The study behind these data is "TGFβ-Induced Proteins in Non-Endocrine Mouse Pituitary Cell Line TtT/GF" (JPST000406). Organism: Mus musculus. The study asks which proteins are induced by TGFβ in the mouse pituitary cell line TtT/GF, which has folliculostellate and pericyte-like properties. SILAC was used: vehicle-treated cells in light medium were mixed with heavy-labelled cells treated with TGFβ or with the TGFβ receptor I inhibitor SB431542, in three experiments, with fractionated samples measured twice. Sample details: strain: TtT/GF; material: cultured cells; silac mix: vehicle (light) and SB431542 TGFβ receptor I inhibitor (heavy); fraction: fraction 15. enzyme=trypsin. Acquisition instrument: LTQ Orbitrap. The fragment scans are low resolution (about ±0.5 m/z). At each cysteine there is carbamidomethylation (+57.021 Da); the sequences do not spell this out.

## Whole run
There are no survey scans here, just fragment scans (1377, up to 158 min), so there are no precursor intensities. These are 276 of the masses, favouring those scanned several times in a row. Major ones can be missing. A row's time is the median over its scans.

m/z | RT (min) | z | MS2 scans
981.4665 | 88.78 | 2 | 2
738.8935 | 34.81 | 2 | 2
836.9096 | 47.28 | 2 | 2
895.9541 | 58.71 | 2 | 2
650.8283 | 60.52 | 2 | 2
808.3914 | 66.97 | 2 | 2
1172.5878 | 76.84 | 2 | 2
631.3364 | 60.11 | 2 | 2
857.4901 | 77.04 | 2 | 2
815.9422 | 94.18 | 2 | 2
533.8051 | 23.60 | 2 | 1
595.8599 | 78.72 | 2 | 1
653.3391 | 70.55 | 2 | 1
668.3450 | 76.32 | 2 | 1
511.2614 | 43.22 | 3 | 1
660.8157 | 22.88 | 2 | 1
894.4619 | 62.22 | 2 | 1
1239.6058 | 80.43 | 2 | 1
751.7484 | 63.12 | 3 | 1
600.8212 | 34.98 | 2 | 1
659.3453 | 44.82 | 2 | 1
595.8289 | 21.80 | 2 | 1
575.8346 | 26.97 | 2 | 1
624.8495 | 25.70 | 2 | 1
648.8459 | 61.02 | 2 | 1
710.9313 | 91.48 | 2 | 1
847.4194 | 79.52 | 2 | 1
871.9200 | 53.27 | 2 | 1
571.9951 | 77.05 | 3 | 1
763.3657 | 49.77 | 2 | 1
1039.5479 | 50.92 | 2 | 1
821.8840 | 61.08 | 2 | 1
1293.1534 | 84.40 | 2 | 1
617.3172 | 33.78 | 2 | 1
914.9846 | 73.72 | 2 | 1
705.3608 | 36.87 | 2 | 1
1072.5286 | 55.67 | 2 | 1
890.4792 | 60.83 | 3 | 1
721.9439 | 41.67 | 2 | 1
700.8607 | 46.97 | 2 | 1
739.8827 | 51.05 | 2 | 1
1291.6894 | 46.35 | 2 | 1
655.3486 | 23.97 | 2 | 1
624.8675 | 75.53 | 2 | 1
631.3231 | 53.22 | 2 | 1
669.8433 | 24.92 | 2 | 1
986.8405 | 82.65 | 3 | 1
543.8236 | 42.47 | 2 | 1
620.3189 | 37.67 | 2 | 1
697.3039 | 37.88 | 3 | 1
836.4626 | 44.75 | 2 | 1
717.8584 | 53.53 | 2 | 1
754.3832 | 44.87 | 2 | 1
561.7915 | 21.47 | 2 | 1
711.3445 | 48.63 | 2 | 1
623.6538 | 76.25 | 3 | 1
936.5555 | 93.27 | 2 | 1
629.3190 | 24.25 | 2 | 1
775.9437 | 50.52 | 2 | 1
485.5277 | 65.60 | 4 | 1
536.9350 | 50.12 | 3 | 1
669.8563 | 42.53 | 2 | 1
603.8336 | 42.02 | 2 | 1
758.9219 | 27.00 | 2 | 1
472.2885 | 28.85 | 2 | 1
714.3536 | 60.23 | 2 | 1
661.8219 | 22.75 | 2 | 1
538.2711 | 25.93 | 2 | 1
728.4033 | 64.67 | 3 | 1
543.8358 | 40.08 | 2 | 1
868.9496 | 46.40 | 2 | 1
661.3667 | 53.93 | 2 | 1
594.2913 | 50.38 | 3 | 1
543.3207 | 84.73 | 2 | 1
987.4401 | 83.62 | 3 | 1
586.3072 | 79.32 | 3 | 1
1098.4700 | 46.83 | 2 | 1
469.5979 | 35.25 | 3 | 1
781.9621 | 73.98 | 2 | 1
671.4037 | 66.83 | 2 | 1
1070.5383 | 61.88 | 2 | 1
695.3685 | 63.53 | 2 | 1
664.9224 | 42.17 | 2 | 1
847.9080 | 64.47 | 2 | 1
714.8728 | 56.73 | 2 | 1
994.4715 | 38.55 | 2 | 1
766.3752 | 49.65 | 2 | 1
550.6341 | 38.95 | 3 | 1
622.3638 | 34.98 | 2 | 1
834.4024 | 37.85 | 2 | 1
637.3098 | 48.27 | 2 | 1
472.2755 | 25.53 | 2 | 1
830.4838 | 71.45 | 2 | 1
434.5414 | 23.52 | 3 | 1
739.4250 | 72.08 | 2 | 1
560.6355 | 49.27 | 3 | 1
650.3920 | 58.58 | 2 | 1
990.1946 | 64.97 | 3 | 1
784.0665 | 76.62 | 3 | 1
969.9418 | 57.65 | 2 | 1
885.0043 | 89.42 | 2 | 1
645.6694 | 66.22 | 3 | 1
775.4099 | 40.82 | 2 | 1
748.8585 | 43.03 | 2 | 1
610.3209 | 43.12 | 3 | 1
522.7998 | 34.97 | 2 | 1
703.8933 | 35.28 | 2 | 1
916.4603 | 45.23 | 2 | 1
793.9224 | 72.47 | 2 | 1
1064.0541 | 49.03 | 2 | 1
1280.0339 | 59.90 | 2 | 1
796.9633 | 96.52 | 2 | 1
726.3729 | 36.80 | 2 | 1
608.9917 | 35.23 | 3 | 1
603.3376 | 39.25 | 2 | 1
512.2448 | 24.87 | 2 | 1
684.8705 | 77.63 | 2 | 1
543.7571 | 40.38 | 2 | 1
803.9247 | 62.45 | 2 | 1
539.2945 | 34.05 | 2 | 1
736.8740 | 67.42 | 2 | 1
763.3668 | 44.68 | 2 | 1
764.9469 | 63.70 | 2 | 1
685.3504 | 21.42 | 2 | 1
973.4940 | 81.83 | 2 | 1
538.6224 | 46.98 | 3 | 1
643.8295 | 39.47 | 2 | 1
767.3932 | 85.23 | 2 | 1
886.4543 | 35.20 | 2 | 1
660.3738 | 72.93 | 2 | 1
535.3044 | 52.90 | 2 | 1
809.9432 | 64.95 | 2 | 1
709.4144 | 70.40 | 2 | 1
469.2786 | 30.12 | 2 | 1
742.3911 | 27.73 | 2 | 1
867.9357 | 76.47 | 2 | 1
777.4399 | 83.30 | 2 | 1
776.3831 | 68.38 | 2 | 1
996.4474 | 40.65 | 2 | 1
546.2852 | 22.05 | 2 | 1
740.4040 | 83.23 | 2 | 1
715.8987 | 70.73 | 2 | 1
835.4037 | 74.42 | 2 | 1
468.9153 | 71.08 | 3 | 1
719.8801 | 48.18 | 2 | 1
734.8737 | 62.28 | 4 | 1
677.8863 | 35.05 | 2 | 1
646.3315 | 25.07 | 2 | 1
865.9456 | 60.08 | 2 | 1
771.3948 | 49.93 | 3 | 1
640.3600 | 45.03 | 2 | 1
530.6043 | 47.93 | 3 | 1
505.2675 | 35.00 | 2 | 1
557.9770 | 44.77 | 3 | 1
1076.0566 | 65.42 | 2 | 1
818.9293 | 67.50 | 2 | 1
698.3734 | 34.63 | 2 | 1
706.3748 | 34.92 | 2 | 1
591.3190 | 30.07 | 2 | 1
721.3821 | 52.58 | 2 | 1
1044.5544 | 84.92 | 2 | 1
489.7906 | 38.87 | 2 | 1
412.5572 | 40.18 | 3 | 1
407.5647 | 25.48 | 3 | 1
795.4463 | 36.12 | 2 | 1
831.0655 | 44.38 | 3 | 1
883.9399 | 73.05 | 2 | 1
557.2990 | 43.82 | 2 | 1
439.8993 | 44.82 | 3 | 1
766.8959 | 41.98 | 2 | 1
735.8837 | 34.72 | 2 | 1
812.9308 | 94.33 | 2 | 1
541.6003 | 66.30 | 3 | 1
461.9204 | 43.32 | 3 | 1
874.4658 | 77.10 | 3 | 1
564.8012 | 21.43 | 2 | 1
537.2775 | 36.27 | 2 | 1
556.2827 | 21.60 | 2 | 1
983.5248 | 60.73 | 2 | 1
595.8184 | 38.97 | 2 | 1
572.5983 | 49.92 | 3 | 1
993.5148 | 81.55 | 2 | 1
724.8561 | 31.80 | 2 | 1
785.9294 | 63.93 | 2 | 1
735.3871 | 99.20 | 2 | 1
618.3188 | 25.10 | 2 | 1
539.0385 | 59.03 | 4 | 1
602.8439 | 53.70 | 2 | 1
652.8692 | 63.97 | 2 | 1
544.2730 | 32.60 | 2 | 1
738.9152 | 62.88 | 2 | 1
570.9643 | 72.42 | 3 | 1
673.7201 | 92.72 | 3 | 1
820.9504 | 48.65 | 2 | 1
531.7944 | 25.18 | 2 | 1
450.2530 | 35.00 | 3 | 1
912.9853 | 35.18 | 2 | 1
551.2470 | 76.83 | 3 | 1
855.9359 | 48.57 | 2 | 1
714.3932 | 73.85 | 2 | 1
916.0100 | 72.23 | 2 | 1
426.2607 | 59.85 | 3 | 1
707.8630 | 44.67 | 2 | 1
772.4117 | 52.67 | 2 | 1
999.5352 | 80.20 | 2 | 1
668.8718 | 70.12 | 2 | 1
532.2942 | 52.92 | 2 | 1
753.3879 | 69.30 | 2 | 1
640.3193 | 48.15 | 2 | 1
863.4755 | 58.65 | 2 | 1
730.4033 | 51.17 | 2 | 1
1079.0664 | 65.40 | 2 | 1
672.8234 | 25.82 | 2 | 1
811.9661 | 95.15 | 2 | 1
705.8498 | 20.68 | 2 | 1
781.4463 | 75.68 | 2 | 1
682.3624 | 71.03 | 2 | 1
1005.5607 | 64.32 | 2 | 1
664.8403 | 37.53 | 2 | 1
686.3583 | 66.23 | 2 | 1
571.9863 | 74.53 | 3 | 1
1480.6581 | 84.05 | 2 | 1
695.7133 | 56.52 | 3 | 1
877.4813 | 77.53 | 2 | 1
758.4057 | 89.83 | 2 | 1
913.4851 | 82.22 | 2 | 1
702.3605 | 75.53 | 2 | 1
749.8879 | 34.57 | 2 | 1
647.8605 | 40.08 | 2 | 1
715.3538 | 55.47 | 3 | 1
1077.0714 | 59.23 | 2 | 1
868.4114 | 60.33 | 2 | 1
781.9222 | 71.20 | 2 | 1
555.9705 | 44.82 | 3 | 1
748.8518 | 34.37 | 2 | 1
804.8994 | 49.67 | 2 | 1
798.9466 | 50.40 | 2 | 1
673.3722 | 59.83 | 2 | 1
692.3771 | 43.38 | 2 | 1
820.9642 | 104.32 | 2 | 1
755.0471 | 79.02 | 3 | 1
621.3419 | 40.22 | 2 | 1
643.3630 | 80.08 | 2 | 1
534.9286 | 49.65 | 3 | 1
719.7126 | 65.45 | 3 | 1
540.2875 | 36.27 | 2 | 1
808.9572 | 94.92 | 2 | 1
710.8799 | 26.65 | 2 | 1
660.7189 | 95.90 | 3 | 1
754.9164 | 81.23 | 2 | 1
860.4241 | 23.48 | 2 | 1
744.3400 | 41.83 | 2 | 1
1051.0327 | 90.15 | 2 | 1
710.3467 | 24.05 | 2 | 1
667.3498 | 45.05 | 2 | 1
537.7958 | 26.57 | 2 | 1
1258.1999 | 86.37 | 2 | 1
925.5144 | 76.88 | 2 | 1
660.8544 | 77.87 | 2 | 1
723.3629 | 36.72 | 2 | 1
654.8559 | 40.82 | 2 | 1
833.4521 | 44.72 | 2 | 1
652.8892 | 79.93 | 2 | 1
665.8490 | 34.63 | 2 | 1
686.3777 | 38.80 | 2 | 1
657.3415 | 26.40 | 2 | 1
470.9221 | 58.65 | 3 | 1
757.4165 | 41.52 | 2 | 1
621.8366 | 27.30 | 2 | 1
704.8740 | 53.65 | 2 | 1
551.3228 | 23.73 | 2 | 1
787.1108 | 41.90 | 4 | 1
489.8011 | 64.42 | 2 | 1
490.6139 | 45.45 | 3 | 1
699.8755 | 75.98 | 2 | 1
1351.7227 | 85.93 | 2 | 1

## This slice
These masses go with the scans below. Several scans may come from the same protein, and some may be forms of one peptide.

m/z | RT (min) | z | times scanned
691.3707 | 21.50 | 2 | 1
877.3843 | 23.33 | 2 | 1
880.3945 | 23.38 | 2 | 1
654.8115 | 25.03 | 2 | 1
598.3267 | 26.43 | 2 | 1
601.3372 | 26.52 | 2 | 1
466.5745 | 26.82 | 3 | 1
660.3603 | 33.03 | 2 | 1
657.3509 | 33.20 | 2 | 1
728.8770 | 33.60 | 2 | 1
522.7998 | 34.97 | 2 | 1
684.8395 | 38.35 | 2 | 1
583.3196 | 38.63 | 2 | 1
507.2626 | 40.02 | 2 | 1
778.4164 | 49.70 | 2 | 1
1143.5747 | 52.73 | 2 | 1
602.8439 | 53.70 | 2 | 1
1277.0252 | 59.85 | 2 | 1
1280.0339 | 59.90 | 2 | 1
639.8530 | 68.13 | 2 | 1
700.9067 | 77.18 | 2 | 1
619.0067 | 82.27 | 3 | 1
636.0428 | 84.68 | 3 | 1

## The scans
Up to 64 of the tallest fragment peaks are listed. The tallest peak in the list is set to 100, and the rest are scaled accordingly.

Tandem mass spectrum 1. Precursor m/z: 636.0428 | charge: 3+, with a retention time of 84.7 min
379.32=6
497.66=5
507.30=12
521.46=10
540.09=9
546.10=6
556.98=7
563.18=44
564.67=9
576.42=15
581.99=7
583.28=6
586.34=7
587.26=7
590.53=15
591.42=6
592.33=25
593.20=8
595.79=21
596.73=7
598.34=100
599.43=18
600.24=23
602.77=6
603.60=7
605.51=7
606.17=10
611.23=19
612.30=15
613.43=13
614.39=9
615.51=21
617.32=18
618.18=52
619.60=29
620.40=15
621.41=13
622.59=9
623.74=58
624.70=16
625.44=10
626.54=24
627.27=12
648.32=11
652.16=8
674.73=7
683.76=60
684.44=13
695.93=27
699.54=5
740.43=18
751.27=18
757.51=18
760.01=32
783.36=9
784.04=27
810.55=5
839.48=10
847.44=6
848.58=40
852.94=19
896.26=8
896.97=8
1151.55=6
Fragment annotation:
y5: 507.30
y7 +HL: 757.51
y11^2+: 576.42
y13^2+ +GS: 648.32
y14^2+ +A: 683.76
y16^2+ +SL: 784.04
y17^2+ +E: 848.58
y18^2+ +P: 896.97
y18^3+: 598.34
y15^2+ or y7-NH3: 740.43
Possible identities: {"LPESLAGSPALLHLGSLPK[+6.0201]": "99%"}
Protein: Laminin subunit alpha-5 (Lama5, Q61001)

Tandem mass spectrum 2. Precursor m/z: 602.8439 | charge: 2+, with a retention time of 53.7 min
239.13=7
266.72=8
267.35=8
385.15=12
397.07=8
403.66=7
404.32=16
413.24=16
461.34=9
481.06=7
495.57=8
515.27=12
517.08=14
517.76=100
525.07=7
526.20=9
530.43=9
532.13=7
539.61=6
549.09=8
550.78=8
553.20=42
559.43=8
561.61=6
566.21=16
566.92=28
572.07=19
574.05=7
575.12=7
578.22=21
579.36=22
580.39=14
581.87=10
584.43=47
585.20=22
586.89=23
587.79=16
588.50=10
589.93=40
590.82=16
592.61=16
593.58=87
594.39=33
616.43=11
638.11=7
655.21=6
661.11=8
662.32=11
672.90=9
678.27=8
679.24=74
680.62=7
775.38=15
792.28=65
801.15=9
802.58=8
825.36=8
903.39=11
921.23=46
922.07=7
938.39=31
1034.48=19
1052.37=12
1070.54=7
Fragment annotation:
y3 +HNK[+6.0201]: 404.32
y4 +Q: 532.13
y5 +F: 679.24
y6 +I: 792.28
y7 +E: 921.23
y7^2+: 461.34
y8 +L: 1034.48
y8^2+: 517.76
y9^2+ +A: 553.20
b4: 413.24
b5 +I: 526.20
b7 +FQ: 801.15
b8 +H: 938.39
b9 +N: 1052.37
y5-NH3: 662.32
y6-NH3: 775.38
y7-H2O: 903.39
b6-H2O: 655.21
a4: 385.15
parent-H2O^2+: 593.58
y7 M+1: 922.07
Possible identities: {"VALEIFQHNK[+6.0201]": "99%"}
Protein: Large ribosomal subunit protein mL39 (Mrpl39, Q9JKF7)

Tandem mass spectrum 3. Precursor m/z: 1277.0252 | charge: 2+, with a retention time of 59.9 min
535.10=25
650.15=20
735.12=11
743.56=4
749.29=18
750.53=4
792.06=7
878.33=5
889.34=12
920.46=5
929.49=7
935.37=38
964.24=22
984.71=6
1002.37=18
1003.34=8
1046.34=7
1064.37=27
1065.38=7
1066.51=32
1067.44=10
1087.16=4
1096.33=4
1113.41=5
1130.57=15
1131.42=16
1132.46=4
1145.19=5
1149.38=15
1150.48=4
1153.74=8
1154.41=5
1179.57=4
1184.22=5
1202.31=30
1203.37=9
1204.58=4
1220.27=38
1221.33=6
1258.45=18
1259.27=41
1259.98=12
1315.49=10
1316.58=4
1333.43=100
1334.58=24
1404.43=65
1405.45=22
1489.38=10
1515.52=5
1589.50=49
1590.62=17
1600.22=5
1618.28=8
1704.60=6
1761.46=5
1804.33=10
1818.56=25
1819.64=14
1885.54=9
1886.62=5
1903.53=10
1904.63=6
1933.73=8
Fragment annotation:
y4: 535.10
y5 +D: 650.15
y6 +V: 749.29
y7 +E: 878.33
y8 +G: 935.37
y9 +E: 1064.37
y10 +D: 1179.57
y12 +GP: 1333.43
y13 +A: 1404.43
y15 +GQ: 1589.50
y16 +D: 1704.60
y17 +G: 1761.46
y18 +G: 1818.56
y19 +D: 1933.73
y21^2+ +EE: 1096.33
y22^2+ +D: 1153.74
b6: 735.12
b7 +G: 792.06
b9 +GD: 964.24
b11 +GQ: 1149.38
b12 +A: 1220.27
b15 +GPD: 1489.38
b16 +E: 1618.28
b18 +GE: 1804.33
b19 +V: 1903.53
y9-H2O: 1046.34
y11-H2O: 1258.45
y12-H2O: 1315.49
y14-NH3: 1515.52
b11-H2O: 1131.42
b12-H2O: 1202.31
b13-H2O: 1259.27
b19-H2O: 1885.54
y9 M+1: 1065.38
b11 M+1: 1150.48
b12-H2O M+1: 1203.37
b12 M+1: 1221.33
y12-H2O M+1: 1316.58
y12 M+1: 1334.58
y13 M+1: 1405.45
y15 M+1: 1590.62
y18 M+1: 1819.64
b19 M+1: 1904.63
Possible identities: {"FVDEEDGGDGQAGPDEGEVDSCLR": "99%"}
Protein: Actin-related protein 2/3 complex subunit 5 (Arpc5, Q9CPW4)

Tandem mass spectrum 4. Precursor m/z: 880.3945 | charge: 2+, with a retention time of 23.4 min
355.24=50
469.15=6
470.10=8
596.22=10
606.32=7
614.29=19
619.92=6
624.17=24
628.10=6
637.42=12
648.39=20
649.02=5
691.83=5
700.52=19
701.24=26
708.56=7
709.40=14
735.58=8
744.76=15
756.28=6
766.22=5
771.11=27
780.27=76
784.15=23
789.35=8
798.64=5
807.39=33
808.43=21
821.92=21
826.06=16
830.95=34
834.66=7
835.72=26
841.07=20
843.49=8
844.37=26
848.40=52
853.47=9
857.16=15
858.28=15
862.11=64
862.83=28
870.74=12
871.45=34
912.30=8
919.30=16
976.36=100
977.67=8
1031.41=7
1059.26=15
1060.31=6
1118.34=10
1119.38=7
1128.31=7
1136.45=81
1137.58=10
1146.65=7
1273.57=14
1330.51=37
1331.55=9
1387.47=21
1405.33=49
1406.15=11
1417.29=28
Fragment annotation:
y3 +SSR[+6.0201]: 355.24
y4 +D: 470.10
y6 +GS: 614.29
y7 +S: 701.24
y8 +F: 848.40
y9 +A: 919.30
y10 +G: 976.36
y11 +C: 1136.45
y12 +H: 1273.57
y12^2+: 637.42
y13 +G: 1330.51
y14 +S: 1417.29
y14^2+: 709.40
y15^2+ +A: 744.76
y16^2+ +A: 780.27
y17^2+ +T: 830.95
b7: 624.17
b8 +C: 784.15
b9 +G: 841.07
b10 +A: 912.30
b11 +F: 1059.26
b12 +S: 1146.65
b15 +GSD: 1405.33
y17-H2O^2+: 821.92
b6-H2O: 469.15
b7-H2O: 606.32
b8-H2O: 766.22
b12-H2O: 1128.31
b15-H2O: 1387.47
a8: 756.28
a11: 1031.41
a7 or y6-H2O: 596.22
y11-H2O or a12: 1118.34
parent-H2O^2+: 871.45
b11 M+1: 1060.31
y11 M+1: 1137.58
y13 M+1: 1331.55
b15 M+1: 1406.15
Possible identities: {"VTAASGHCGAFSGSDSSR[+6.0201]": "99%"}
Protein: Constitutive coactivator of PPAR-gamma-like protein 1 (FAM120A, Q6A0A9)

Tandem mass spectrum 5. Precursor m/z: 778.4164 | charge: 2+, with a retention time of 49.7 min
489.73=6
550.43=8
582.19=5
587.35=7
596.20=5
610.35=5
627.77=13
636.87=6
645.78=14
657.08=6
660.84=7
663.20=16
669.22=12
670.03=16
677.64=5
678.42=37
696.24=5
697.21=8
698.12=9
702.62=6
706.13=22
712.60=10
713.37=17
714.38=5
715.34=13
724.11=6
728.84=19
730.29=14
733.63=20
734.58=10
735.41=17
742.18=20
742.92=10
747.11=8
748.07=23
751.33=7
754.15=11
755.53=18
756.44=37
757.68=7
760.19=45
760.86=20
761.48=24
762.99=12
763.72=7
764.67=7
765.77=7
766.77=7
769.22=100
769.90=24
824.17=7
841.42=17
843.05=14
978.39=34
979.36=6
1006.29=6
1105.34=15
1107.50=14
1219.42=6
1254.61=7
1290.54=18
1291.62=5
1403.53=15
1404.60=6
Fragment annotation:
y5: 550.43
y6 +Y: 713.37
y7 +Q: 841.42
y8 +H: 978.39
y8^2+: 489.73
y9 +E: 1107.50
y10 +F: 1254.61
y10^2+: 627.77
y11^2+ +T: 678.42
y12^2+ +T: 728.84
b6: 715.34
b8 +QY: 1006.29
b9 +V: 1105.34
b10 +N: 1219.42
b11 +A: 1290.54
b11^2+: 645.78
b12 +I: 1403.53
y6-NH3: 696.24
b6-H2O: 697.21
parent-H2O^2+: 769.22
y6 M+1: 714.38
y8 M+1: 979.36
b11 M+1: 1291.62
b12 M+1: 1404.60
Possible identities: {"VTTFEHQYVNAIK[+6.0201]": "99%"}
Protein: Guanine nucleotide-binding protein subunit alpha-11 (Gna11, P21278)

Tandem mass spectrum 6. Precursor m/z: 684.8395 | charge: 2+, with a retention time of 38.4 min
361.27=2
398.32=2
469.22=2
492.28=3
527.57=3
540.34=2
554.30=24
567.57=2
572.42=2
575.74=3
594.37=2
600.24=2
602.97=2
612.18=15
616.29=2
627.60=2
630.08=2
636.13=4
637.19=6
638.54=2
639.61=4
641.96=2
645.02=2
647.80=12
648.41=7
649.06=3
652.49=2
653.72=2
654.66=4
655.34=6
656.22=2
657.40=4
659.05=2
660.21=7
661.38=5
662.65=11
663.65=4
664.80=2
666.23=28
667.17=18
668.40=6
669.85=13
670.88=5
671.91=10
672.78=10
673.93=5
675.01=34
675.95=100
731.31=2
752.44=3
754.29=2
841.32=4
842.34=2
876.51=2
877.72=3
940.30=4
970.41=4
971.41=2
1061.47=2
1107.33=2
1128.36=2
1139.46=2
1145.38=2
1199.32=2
Fragment annotation:
y3 +HAK[+6.0201]: 361.27
y5 +YL: 637.19
y6 +D: 752.44
y10: 1139.46
parent-H2O^2+: 675.95
Possible identities: {"QTAQGMDYLHAK[+6.0201]": "70%"}
Protein: Serine/threonine-protein kinase A-Raf (Araf, P04627) (or a close relative), if the peptide is right

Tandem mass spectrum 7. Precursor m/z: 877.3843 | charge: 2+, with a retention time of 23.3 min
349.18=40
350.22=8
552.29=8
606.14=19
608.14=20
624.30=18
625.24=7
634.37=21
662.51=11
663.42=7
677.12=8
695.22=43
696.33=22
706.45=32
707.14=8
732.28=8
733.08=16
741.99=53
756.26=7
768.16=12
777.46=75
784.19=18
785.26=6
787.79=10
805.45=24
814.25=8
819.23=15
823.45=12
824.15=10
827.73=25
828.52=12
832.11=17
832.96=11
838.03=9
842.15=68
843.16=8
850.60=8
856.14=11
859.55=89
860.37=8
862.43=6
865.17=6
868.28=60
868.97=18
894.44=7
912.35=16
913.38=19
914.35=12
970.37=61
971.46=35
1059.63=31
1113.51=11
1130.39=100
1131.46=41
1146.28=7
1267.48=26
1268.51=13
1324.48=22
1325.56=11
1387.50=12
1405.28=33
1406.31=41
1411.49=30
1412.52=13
Against scan 4, this peptide measures about 6.02 Da lighter. Recurring here: scan 4's b7, b8, b10 and b12. Shifted by that mass: that scan's y3 to 349.18, y6 to 608.14, y7 to 695.22, y8 to 842.15, y9 to 913.38.
Fragment annotation:
y3 +SSR: 349.18
y6 +GSD: 608.14
y7 +S: 695.22
y8 +F: 842.15
y9 +A: 913.38
y10 +G: 970.37
y11 +C: 1130.39
y12 +H: 1267.48
y12^2+: 634.37
y13 +G: 1324.48
y14 +S: 1411.49
y14^2+: 706.45
y15^2+ +A: 741.99
y16^2+ +A: 777.46
y17^2+ +T: 827.73
b7: 624.30
b8 +C: 784.19
b10 +GA: 912.35
b12 +FS: 1146.28
y7-H2O: 677.12
b10-H2O: 894.44
b15-H2O: 1387.50
a8: 756.26
parent-H2O^2+: 868.28
y3 M+1: 350.22
y7 M+1: 696.33
b8 M+1: 785.26
y8 M+1: 843.16
y9 M+1: 914.35
y10 M+1: 971.46
y11 M+1: 1131.46
y12 M+1: 1268.51
y13 M+1: 1325.56
y14 M+1: 1412.52
Possible identities: {"VTAASGHCGAFSGSDSSR": "99%"}
Protein: Constitutive coactivator of PPAR-gamma-like protein 1 (FAM120A, Q6A0A9)

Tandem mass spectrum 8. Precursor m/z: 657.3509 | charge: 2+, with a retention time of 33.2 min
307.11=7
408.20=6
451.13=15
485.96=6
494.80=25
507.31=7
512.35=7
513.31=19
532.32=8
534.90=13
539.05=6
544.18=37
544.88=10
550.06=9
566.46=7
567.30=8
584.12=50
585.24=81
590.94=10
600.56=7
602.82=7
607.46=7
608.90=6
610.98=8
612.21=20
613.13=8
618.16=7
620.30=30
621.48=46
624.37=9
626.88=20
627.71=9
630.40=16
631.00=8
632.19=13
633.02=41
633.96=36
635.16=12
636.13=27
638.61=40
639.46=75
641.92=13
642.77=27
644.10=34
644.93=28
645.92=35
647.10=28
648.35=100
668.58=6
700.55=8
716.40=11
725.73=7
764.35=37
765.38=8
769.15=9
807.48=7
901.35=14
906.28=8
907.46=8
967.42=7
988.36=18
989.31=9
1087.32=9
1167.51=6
Fragment annotation:
y2 +CK: 307.11
y3 +T: 408.20
y4 +V: 507.31
y5 +E: 636.13
y7 +GA: 764.35
y8 +H: 901.35
y8^2+: 451.13
y9 +S: 988.36
y9^2+: 494.80
y10 +V: 1087.32
y10^2+: 544.18
b5: 550.06
b6 +G: 607.46
b8 +AE: 807.48
b9 +V: 906.28
b11 +TC: 1167.51
y5-H2O: 618.16
b5-H2O: 532.32
parent-H2O^2+: 648.35
y7 M+1: 765.38
y9 M+1: 989.31
Possible identities: {"LLVSHGAEVTCK": "99%"}
Protein: Serine/threonine-protein phosphatase 6 regulatory ankyrin repeat subunit A (Ankrd28, Q505D1)

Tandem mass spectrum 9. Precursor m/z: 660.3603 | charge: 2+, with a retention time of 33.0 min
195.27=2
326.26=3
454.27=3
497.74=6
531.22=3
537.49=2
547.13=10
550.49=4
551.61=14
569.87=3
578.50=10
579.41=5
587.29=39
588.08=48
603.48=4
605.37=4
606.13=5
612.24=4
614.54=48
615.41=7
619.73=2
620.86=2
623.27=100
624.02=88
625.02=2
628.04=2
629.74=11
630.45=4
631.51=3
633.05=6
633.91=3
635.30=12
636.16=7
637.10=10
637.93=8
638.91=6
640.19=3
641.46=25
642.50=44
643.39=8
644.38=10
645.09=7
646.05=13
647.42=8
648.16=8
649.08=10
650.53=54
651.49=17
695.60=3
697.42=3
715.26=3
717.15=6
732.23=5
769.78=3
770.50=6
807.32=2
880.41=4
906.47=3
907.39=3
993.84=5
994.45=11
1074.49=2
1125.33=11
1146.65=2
Compared with scan 8, this peptide measures about 6.02 Da heavier. The peaks in common include scan 8's b5, b8 and b9. Moved by the same mass, divided by the ion's charge: scan 8's y5 to 642.50, y7 to 770.50, y8 to 907.39, y9 to 994.45, y9^2+ to 497.74.
Fragment annotation:
y5: 642.50
y7 +GA: 770.50
y8 +H: 907.39
y9 +S: 994.45
y9^2+: 497.74
y10^2+ +V: 547.13
b3 +LLV: 326.26
b5 +SH: 550.49
b8 +GAE: 807.32
b9 +V: 906.47
y5 M+1: 643.39
Possible identities: {"LLVSHGAEVTCK[+6.0201]": "99%"}
Protein: Serine/threonine-protein phosphatase 6 regulatory ankyrin repeat subunit A (Ankrd28, Q505D1)

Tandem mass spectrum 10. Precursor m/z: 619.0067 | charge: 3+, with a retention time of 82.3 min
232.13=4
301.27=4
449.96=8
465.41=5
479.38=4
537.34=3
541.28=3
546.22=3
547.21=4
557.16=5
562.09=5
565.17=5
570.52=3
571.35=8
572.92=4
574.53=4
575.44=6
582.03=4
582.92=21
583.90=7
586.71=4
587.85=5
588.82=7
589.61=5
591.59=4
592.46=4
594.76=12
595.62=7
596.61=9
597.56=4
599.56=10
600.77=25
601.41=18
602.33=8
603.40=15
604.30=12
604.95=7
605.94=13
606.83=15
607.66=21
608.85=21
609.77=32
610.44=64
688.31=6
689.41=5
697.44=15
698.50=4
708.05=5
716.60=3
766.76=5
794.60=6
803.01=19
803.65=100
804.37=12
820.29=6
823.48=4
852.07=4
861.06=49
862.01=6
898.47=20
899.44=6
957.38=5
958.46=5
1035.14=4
Fragment annotation:
y5: 541.28
y8 +PLF: 898.47
y8^2+: 449.96
y12^2+: 697.44
y14^2+ +PD: 803.65
y15^2+ +D: 861.06
b7: 820.29
b8 +H: 957.38
b8^2+: 479.38
b14^2+: 823.48
y8 M+1: 899.44
Possible identities: {"K[+6.0201]DPDINMHPLFFALGK[+6.0201]": "99%"}
Protein: Acyl-CoA (8-3)-desaturase (Fads1, Q920L1)

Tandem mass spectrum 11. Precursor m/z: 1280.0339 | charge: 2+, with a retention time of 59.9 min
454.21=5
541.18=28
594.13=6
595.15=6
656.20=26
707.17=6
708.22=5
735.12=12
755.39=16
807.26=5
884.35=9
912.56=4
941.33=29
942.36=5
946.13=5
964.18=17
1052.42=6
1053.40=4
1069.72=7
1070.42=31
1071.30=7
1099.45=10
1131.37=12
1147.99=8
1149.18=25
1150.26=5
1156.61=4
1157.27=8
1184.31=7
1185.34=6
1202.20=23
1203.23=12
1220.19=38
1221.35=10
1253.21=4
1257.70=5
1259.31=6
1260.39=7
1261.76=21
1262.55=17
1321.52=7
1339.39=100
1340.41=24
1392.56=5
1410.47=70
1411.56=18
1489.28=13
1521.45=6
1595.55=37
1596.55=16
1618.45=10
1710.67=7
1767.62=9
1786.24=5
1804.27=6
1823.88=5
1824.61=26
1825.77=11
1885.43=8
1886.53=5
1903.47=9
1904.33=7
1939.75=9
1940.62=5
Compared with scan 3, the neutral mass is about 6.02 Da heavier. The peaks in common include scan 3's b6, b9, b11, b12, b15, b16 and b19. Shifted by that mass: that scan's y4 to 541.18, y5 to 656.20, y6 to 755.39, y8 to 941.33, y9 to 1070.42.
Fragment annotation:
y3 +CLR[+6.0201]: 454.21
y4 +S: 541.18
y5 +D: 656.20
y6 +V: 755.39
y8 +GE: 941.33
y9 +E: 1070.42
y10 +D: 1185.34
y12 +GP: 1339.39
y13 +A: 1410.47
y15 +GQ: 1595.55
y16 +D: 1710.67
y17 +G: 1767.62
y18 +G: 1824.61
y19 +D: 1939.75
y21^2+ +EE: 1099.45
b6: 735.12
b9 +GGD: 964.18
b11 +GQ: 1149.18
b12 +A: 1220.19
b15 +GPD: 1489.28
b16 +E: 1618.45
b19 +GEV: 1903.47
y9-H2O: 1052.42
y12-H2O: 1321.52
y13-H2O: 1392.56
y14-NH3: 1521.45
y22-H2O^2+: 1147.99
b9-H2O: 946.13
b11-H2O: 1131.37
b12-H2O: 1202.20
b13-H2O: 1259.31
b13-NH3: 1260.39
a6: 707.17
y7 or y17^2+: 884.35
y8 M+1: 942.36
y9 M+1: 1071.30
b11 M+1: 1150.26
b12-H2O M+1: 1203.23
b12 M+1: 1221.35
y12 M+1: 1340.41
y13 M+1: 1411.56
y15 M+1: 1596.55
y18 M+1: 1825.77
b19 M+1: 1904.33
y19 M+1: 1940.62
Possible identities: {"FVDEEDGGDGQAGPDEGEVDSCLR[+6.0201]": "99%"}
Protein: Actin-related protein 2/3 complex subunit 5 (Arpc5, Q9CPW4)

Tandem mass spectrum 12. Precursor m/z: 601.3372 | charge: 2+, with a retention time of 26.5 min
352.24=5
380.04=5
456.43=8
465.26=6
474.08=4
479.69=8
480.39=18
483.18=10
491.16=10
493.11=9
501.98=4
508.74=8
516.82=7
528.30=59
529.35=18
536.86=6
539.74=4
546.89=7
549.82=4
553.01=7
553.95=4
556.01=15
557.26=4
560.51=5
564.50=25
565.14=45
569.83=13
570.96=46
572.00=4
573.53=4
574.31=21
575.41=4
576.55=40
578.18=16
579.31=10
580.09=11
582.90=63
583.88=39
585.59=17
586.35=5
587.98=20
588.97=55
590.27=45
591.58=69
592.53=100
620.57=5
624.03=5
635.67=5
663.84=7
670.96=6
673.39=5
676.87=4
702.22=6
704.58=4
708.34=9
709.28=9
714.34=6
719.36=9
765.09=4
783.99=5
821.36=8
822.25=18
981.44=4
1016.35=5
Fragment annotation:
y4: 483.18
y6 +LL: 709.28
y7 +L: 822.25
y8^2+ +H: 480.39
y9 +G: 1016.35
y9^2+: 508.74
b4: 380.04
b5 +L: 493.11
b7 +LL: 719.36
b7-NH3: 702.22
y5-H2O or a6: 578.18
parent-H2O^2+: 592.53
Possible identities: {"ANGHLLLNSEK[+6.0201]": "95%"}
Protein: Leucine--tRNA ligase, cytoplasmic (Lars1, Q8BMJ2)

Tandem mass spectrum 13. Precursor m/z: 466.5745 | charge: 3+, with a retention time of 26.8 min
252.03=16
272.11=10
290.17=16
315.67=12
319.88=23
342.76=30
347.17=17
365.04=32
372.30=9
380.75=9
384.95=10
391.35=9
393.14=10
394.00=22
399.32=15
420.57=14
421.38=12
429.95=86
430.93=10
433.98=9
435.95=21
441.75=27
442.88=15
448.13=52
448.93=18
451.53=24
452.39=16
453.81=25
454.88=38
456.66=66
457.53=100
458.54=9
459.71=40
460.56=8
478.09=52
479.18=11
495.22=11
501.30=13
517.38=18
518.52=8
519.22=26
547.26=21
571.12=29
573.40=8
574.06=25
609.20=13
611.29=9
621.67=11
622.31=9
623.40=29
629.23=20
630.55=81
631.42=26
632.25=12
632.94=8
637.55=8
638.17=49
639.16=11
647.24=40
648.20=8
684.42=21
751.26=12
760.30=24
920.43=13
Fragment annotation:
y2 +HK[+6.0201]: 290.17
y4 +ND: 519.22
y5 +Q: 647.24
y6 +L: 760.30
y6^2+: 380.75
y7 +C: 920.43
y8^2+ +I: 517.38
y10^2+ +NI: 630.55
b2 +HN: 252.03
b3 +I: 365.04
b4 +I: 478.09
b5 +C: 638.17
b6 +L: 751.26
b10^2+: 623.40
y2-H2O: 272.11
b4 M+1: 479.18
b5 M+1: 639.16
y5 M+1: 648.20
Possible identities: {"HNIICLQNDHK[+6.0201]": "99%"}
Protein: 26S proteasome non-ATPase regulatory subunit 9 (Psmd9, Q9CR00)

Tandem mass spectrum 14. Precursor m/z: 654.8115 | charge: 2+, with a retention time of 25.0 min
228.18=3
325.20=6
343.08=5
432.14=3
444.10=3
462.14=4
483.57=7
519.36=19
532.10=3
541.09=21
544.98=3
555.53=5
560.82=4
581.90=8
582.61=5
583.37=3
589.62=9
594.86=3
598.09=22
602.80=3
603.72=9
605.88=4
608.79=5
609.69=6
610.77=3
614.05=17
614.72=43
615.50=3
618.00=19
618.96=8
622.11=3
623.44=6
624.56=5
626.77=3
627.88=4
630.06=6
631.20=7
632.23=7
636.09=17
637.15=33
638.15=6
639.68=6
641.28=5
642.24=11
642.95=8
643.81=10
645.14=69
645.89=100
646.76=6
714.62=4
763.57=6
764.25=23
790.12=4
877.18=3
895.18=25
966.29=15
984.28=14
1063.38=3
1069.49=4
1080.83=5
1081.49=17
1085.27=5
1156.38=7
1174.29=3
Fragment annotation:
y3 +TAK[+6.0201]: 325.20
y4 +H: 462.14
y5 +G: 519.36
y7 +NM: 764.25
y8 +M: 895.18
y10 +DA: 1081.49
y10^2+: 541.09
y11^2+ +N: 598.09
b2 +IN: 228.18
b3 +D: 343.08
b5 +AM: 544.98
b7 +NM: 790.12
b9 +GH: 984.28
b10 +T: 1085.27
b11 +A: 1156.38
y4-H2O: 444.10
y10-H2O: 1063.38
b6-H2O: 641.28
b6-NH3: 642.24
a6: 631.20
y9 or b9-H2O: 966.29
parent-H2O^2+: 645.89
Possible identities: {"INDAMNMGHTAK[+6.0201]": "99%"}
Protein: Ubiquinone biosynthesis protein COQ9, mitochondrial (Coq9, Q8K1Z0)

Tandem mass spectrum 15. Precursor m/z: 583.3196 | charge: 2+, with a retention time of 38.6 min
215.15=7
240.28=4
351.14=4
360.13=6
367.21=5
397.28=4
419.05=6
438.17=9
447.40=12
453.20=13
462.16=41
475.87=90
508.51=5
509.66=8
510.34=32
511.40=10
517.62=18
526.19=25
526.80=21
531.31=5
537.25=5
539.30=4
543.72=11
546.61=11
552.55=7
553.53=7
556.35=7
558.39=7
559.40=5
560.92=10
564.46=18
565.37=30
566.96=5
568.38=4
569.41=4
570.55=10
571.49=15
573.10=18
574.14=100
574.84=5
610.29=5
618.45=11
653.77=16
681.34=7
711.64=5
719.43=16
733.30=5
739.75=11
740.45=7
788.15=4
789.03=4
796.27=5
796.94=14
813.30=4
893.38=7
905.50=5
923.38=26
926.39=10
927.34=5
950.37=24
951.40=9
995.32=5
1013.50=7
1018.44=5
Fragment annotation:
y2 +SK[+6.0201]: 240.28
y6: 719.43
y8 +GF: 923.38
y8^2+: 462.16
y9^2+ +E: 526.80
b4: 447.40
b7 +HTQ: 813.30
b8 +I: 926.39
b9 +S: 1013.50
y5-NH3: 565.37
y8-H2O: 905.50
b7-NH3: 796.27
b9-H2O: 995.32
a2: 215.15
parent-H2O^2+: 574.14
b8 M+1: 927.34
Possible identities: {"LEGFHTQISK[+6.0201]": "98%"}
Protein: Proteasome activator complex subunit 1 (Psme1, P97371)

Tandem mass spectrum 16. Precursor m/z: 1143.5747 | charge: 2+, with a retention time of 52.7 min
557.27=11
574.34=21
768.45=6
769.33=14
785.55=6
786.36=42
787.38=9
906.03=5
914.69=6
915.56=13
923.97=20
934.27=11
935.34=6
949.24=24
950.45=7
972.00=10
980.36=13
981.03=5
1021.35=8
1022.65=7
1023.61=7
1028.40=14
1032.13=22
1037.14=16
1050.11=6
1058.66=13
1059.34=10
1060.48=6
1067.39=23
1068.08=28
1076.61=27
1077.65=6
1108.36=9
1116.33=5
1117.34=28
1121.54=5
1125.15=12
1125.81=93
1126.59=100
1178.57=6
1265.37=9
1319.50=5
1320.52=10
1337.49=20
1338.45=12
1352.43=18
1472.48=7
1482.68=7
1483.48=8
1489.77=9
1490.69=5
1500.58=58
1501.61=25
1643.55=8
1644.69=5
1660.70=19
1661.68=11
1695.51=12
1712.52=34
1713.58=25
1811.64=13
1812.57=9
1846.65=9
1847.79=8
Fragment annotation:
y5: 574.34
y7 +PD: 786.36
y8 +Y: 949.24
y10 +TQ: 1178.57
y11 +S: 1265.37
y12 +S: 1352.43
y13 +H: 1489.77
y15 +GN: 1660.70
y16 +W: 1846.65
y16^2+: 923.97
y17^2+ +I: 980.36
y18^2+ +I: 1037.14
b8: 934.27
b9 +S: 1021.35
b10 +S: 1108.36
b12 +TQ: 1337.49
b13 +Y: 1500.58
b15 +PD: 1712.52
b16 +V: 1811.64
b18^2+ +NH: 1032.13
b19^2+ +A: 1067.39
y5-NH3: 557.27
y7-H2O: 768.45
y9-H2O: 1059.34
y15-NH3: 1643.55
b12-H2O: 1319.50
b12-NH3: 1320.52
b13-H2O: 1482.68
b13-NH3: 1483.48
b15-NH3: 1695.51
a7 or y7-NH3: 769.33
y7 M+1: 787.38
b8 M+1: 935.34
b12 M+1: 1338.45
y13 M+1: 1490.69
b13 M+1: 1501.61
y15-NH3 M+1: 1644.69
y15 M+1: 1661.68
b15 M+1: 1713.58
b16 M+1: 1812.57
y16 M+1: 1847.79
Possible identities: {"NVIIWGNHSSTQYPDVNHAK[+6.0201]": "99%"}
Protein: Malate dehydrogenase, cytoplasmic (Mdh1, P14152)

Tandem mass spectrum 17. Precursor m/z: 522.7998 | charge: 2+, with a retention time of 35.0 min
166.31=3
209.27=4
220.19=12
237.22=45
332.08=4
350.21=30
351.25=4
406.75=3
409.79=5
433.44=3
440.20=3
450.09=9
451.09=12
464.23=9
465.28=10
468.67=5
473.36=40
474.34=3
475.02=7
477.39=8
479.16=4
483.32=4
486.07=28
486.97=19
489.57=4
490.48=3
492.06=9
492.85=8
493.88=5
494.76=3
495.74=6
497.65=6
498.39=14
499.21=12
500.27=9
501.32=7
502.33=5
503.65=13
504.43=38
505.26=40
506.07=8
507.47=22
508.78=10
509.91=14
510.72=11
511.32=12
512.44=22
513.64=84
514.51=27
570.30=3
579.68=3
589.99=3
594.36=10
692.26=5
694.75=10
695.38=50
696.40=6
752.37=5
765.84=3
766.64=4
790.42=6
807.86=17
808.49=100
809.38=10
Fragment annotation:
y3 +GLR[+6.0201]: 351.25
y4 +N: 465.28
y5 +E: 594.36
y6 +T: 695.38
y7 +L: 808.49
y8^2+ +H: 473.36
b2 +VH: 237.22
b3 +L: 350.21
y7-H2O: 790.42
a2: 209.27
parent-H2O^2+: 513.64
y6 M+1: 696.40
y7 M+1: 809.38
Possible identities: {"VHLTENGLR[+6.0201]": "99%"}
Protein: Leucine--tRNA ligase, cytoplasmic (Lars1, Q8BMJ2)

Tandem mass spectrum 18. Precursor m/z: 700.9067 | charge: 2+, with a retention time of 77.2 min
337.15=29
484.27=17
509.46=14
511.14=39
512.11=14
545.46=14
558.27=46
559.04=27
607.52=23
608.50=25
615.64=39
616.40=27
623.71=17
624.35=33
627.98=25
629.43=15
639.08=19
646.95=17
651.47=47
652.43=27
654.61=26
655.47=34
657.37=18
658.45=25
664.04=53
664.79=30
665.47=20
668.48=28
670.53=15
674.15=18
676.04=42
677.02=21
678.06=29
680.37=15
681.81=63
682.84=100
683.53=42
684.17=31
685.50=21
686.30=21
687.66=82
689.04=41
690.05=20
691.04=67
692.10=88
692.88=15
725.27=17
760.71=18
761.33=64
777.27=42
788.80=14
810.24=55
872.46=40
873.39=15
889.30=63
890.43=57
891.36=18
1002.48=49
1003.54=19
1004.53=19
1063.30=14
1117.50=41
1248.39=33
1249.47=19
Fragment annotation:
y4: 511.14
y5 +I: 624.35
y6 +H: 761.33
y7 +Q: 889.30
y8 +L: 1002.48
y9^2+ +L: 558.27
y10^2+ +D: 615.64
y11^2+ +A: 651.47
b7: 777.27
b9 +IN: 1004.53
b10 +L: 1117.50
a5: 484.27
parent-H2O^2+: 692.10
y8 M+1: 1003.54
Possible identities: {"VADLLQHINLMK[+6.0201]": "99%"}
Protein: Receptor-type tyrosine-protein phosphatase kappa (Ptprk, P35822)

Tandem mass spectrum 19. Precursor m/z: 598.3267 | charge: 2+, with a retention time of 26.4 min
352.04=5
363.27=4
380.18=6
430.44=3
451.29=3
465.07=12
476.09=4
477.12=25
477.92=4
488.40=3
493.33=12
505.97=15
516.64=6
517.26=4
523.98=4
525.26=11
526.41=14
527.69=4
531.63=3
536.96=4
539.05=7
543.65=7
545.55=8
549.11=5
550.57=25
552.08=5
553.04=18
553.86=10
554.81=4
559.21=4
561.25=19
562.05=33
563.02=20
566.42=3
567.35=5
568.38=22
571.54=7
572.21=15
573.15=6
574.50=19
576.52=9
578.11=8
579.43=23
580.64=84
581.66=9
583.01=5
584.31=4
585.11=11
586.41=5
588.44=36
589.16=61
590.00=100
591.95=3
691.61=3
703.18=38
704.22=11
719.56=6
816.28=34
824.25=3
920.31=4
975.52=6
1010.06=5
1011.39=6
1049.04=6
Relative to scan 12, this peptide measures about 6.02 Da lighter. Shared peaks include that scan's b4. Moved by the same mass, divided by the ion's charge: that scan's y4 to 477.12, y6 to 703.18, y7 to 816.28, y9^2+ to 505.97.
Fragment annotation:
y4: 477.12
y5 +L: 590.00
y6 +L: 703.18
y7 +L: 816.28
y9^2+ +GH: 505.97
b4: 380.18
b9: 920.31
b10^2+ +E: 525.26
y5-H2O: 572.21
b5-NH3: 476.09
a5: 465.07
parent-H2O^2+: 589.16
y4 M+1: 477.92
y6 M+1: 704.22
Possible identities: {"ANGHLLLNSEK": "99%"}
Protein: Leucine--tRNA ligase, cytoplasmic (Lars1, Q8BMJ2)

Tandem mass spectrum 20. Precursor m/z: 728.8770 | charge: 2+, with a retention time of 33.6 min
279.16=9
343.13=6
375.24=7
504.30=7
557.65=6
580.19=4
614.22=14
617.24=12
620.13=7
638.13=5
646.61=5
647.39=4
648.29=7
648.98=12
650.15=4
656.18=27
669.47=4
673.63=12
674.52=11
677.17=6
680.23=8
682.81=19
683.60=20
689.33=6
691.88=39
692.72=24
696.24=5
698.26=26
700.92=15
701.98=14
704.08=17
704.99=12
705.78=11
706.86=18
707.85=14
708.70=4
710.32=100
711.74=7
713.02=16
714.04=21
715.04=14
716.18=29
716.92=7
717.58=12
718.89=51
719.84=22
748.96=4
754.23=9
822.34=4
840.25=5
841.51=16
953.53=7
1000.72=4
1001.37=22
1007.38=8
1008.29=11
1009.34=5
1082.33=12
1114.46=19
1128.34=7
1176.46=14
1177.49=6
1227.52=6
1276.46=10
Fragment annotation:
y3 +GHR[+6.0201]: 375.24
y4 +E: 504.30
y5 +L: 617.24
y6 +H: 754.23
y8 +CS: 1001.37
y9 +L: 1114.46
y9^2+: 557.65
y10 +I: 1227.52
y10^2+: 614.22
b3 +TQI: 343.13
b7: 840.25
b8 +L: 953.53
b9 +E: 1082.33
b11 +GH: 1276.46
b7-H2O: 822.34
Possible identities: {"TQILCSHLEGHR[+6.0201]": "99%"}
Protein: Wolframin (Wfs1, P56695)

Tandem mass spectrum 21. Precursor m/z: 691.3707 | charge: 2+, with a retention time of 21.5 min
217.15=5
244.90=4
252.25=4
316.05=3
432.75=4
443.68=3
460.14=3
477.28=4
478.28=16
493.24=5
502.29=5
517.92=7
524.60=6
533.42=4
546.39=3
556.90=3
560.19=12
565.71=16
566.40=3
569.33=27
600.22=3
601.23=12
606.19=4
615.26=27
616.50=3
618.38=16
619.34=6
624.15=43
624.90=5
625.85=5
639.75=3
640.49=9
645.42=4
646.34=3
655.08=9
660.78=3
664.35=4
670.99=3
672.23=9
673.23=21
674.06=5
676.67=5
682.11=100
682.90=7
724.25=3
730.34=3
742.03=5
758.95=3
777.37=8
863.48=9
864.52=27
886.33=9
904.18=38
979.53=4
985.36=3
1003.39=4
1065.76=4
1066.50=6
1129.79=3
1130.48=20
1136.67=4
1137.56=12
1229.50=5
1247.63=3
Fragment annotation:
y2 +VK[+6.0201]: 252.25
y4 +PE: 478.28
y5 +R[+6.0201]: 640.49
y6 +H: 777.37
y7 +S: 864.52
y7^2+: 432.75
y8 +D: 979.53
y9 +S: 1066.50
y10 +A: 1137.56
y10^2+: 569.33
b2 +MI: 244.90
b3 +A: 316.05
b8: 904.18
b10 +PE: 1130.48
b10^2+: 565.71
b11 +V: 1229.50
b11^2+: 615.26
y4-H2O: 460.14
y10-H2O^2+: 560.19
b7-H2O: 724.25
b8-H2O: 886.33
a2: 217.15
parent-H2O^2+: 682.11
Possible identities: {"MIASDSHR[+6.0201]PEVK[+6.0201]": "99%"}
Protein: Bcl-2-associated transcription factor 1 (Bclaf1, Q8K019)

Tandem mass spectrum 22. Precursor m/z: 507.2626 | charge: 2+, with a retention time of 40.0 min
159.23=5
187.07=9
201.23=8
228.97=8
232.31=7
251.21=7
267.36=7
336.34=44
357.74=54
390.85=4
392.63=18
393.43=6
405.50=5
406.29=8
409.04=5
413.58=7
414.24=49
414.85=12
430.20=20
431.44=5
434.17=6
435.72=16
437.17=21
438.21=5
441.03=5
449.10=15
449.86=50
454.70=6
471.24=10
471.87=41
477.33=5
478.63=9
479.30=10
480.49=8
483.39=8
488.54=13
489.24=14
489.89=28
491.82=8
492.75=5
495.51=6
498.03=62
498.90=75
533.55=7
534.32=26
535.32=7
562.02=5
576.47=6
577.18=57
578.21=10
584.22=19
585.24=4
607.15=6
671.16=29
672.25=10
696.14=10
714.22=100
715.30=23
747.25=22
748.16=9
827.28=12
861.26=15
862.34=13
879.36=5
Fragment annotation:
y3 +YNK[+6.0201]: 430.20
y4 +F: 577.18
y5 +H: 714.22
y5^2+: 357.74
y6 +I: 827.28
y6^2+: 414.24
y7^2+ +A: 449.86
b2 +DA: 187.07
b4 +IH: 437.17
b5 +F: 584.22
b6 +Y: 747.25
b7 +N: 861.26
parent-H2O^2+: 498.03
b4 M+1: 438.21
y4 M+1: 578.21
b5 M+1: 585.24
y5 M+1: 715.30
b6 M+1: 748.16
Possible identities: {"DAIHFYNK[+6.0201]": "99%"}
Protein: Stress-induced-phosphoprotein 1 (Stip1, Q60864)

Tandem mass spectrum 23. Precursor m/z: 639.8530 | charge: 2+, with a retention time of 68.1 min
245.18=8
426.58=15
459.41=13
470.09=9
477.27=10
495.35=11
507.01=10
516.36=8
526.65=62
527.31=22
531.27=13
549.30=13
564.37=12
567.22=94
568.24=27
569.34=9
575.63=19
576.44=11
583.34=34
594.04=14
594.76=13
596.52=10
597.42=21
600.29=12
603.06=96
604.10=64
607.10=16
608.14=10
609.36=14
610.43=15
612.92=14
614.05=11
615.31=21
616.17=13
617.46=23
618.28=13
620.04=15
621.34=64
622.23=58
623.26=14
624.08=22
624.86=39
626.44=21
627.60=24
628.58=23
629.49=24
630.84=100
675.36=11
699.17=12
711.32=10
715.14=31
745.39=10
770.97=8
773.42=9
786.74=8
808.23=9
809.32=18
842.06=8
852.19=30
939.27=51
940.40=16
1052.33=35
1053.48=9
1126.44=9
Fragment annotation:
y5: 715.14
y6 +H: 852.19
y6^2+: 426.58
y7 +S: 939.27
y7^2+: 470.09
y8 +L: 1052.33
y8^2+: 526.65
y9^2+ +L: 583.34
b6: 711.32
b9 +NWD: 1126.44
b7-NH3: 808.23
parent-H2O^2+: 630.84
y7 M+1: 940.40
y8 M+1: 1053.48
Possible identities: {"ILLSHFNWDK[+6.0201]": "99%"}
Protein: E3 ubiquitin-protein ligase ARIH1 (Arih1, Q9Z1K5)

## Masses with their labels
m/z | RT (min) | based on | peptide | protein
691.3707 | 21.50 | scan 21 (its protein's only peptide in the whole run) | MIASDSHR[+6.0201]PEVK[+6.0201] | Bclaf1 (rests on one peptide)
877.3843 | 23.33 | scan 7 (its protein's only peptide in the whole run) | VTAASGHCGAFSGSDSSR | FAM120A (rests on one peptide)
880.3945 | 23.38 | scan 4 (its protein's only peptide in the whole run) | VTAASGHCGAFSGSDSSR[+6.0201] | FAM120A (rests on one peptide)
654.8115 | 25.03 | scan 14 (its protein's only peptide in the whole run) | INDAMNMGHTAK[+6.0201] | Coq9 (rests on one peptide)
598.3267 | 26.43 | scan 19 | ANGHLLLNSEK | Lars1
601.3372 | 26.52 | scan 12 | ANGHLLLNSEK[+6.0201] | Lars1
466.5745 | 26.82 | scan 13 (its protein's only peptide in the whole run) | HNIICLQNDHK[+6.0201] | Psmd9 (rests on one peptide)
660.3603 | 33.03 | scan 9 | LLVSHGAEVTCK[+6.0201] | Ankrd28
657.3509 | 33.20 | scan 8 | LLVSHGAEVTCK | Ankrd28
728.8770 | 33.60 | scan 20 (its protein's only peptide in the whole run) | TQILCSHLEGHR[+6.0201] | Wfs1 (rests on one peptide)
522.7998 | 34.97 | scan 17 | VHLTENGLR[+6.0201] | Lars1
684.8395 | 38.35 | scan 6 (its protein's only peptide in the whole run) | QTAQGMDYLHAK[+6.0201] (uncertain) | Araf (or a close relative), if the peptide is right (rests on one peptide)
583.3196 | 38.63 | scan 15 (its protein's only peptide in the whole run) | LEGFHTQISK[+6.0201] | Psme1 (rests on one peptide)
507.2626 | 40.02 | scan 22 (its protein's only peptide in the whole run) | DAIHFYNK[+6.0201] | Stip1 (rests on one peptide)
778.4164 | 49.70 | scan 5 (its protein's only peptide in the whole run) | VTTFEHQYVNAIK[+6.0201] | Gna11 (rests on one peptide)
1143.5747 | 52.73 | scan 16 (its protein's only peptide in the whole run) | NVIIWGNHSSTQYPDVNHAK[+6.0201] | Mdh1 (rests on one peptide)
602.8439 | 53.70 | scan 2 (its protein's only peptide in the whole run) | VALEIFQHNK[+6.0201] | Mrpl39 (rests on one peptide)
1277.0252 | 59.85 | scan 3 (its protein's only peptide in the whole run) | FVDEEDGGDGQAGPDEGEVDSCLR | Arpc5 (rests on one peptide)
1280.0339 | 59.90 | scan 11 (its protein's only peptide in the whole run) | FVDEEDGGDGQAGPDEGEVDSCLR[+6.0201] | Arpc5 (rests on one peptide)
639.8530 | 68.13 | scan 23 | ILLSHFNWDK[+6.0201] | Arih1
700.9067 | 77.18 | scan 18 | VADLLQHINLMK[+6.0201] | Ptprk
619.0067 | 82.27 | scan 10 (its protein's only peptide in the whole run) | K[+6.0201]DPDINMHPLFFALGK[+6.0201] | Fads1 (rests on one peptide)
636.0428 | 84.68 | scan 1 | LPESLAGSPALLHLGSLPK[+6.0201] | Lama5

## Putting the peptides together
- Scans 12, 17 and 19: 2 peptides of Leucine--tRNA ligase, cytoplasmic (Lars1, Q8BMJ2). These scans cover residues 708-718 and 1158-1166 of its 1178 residues.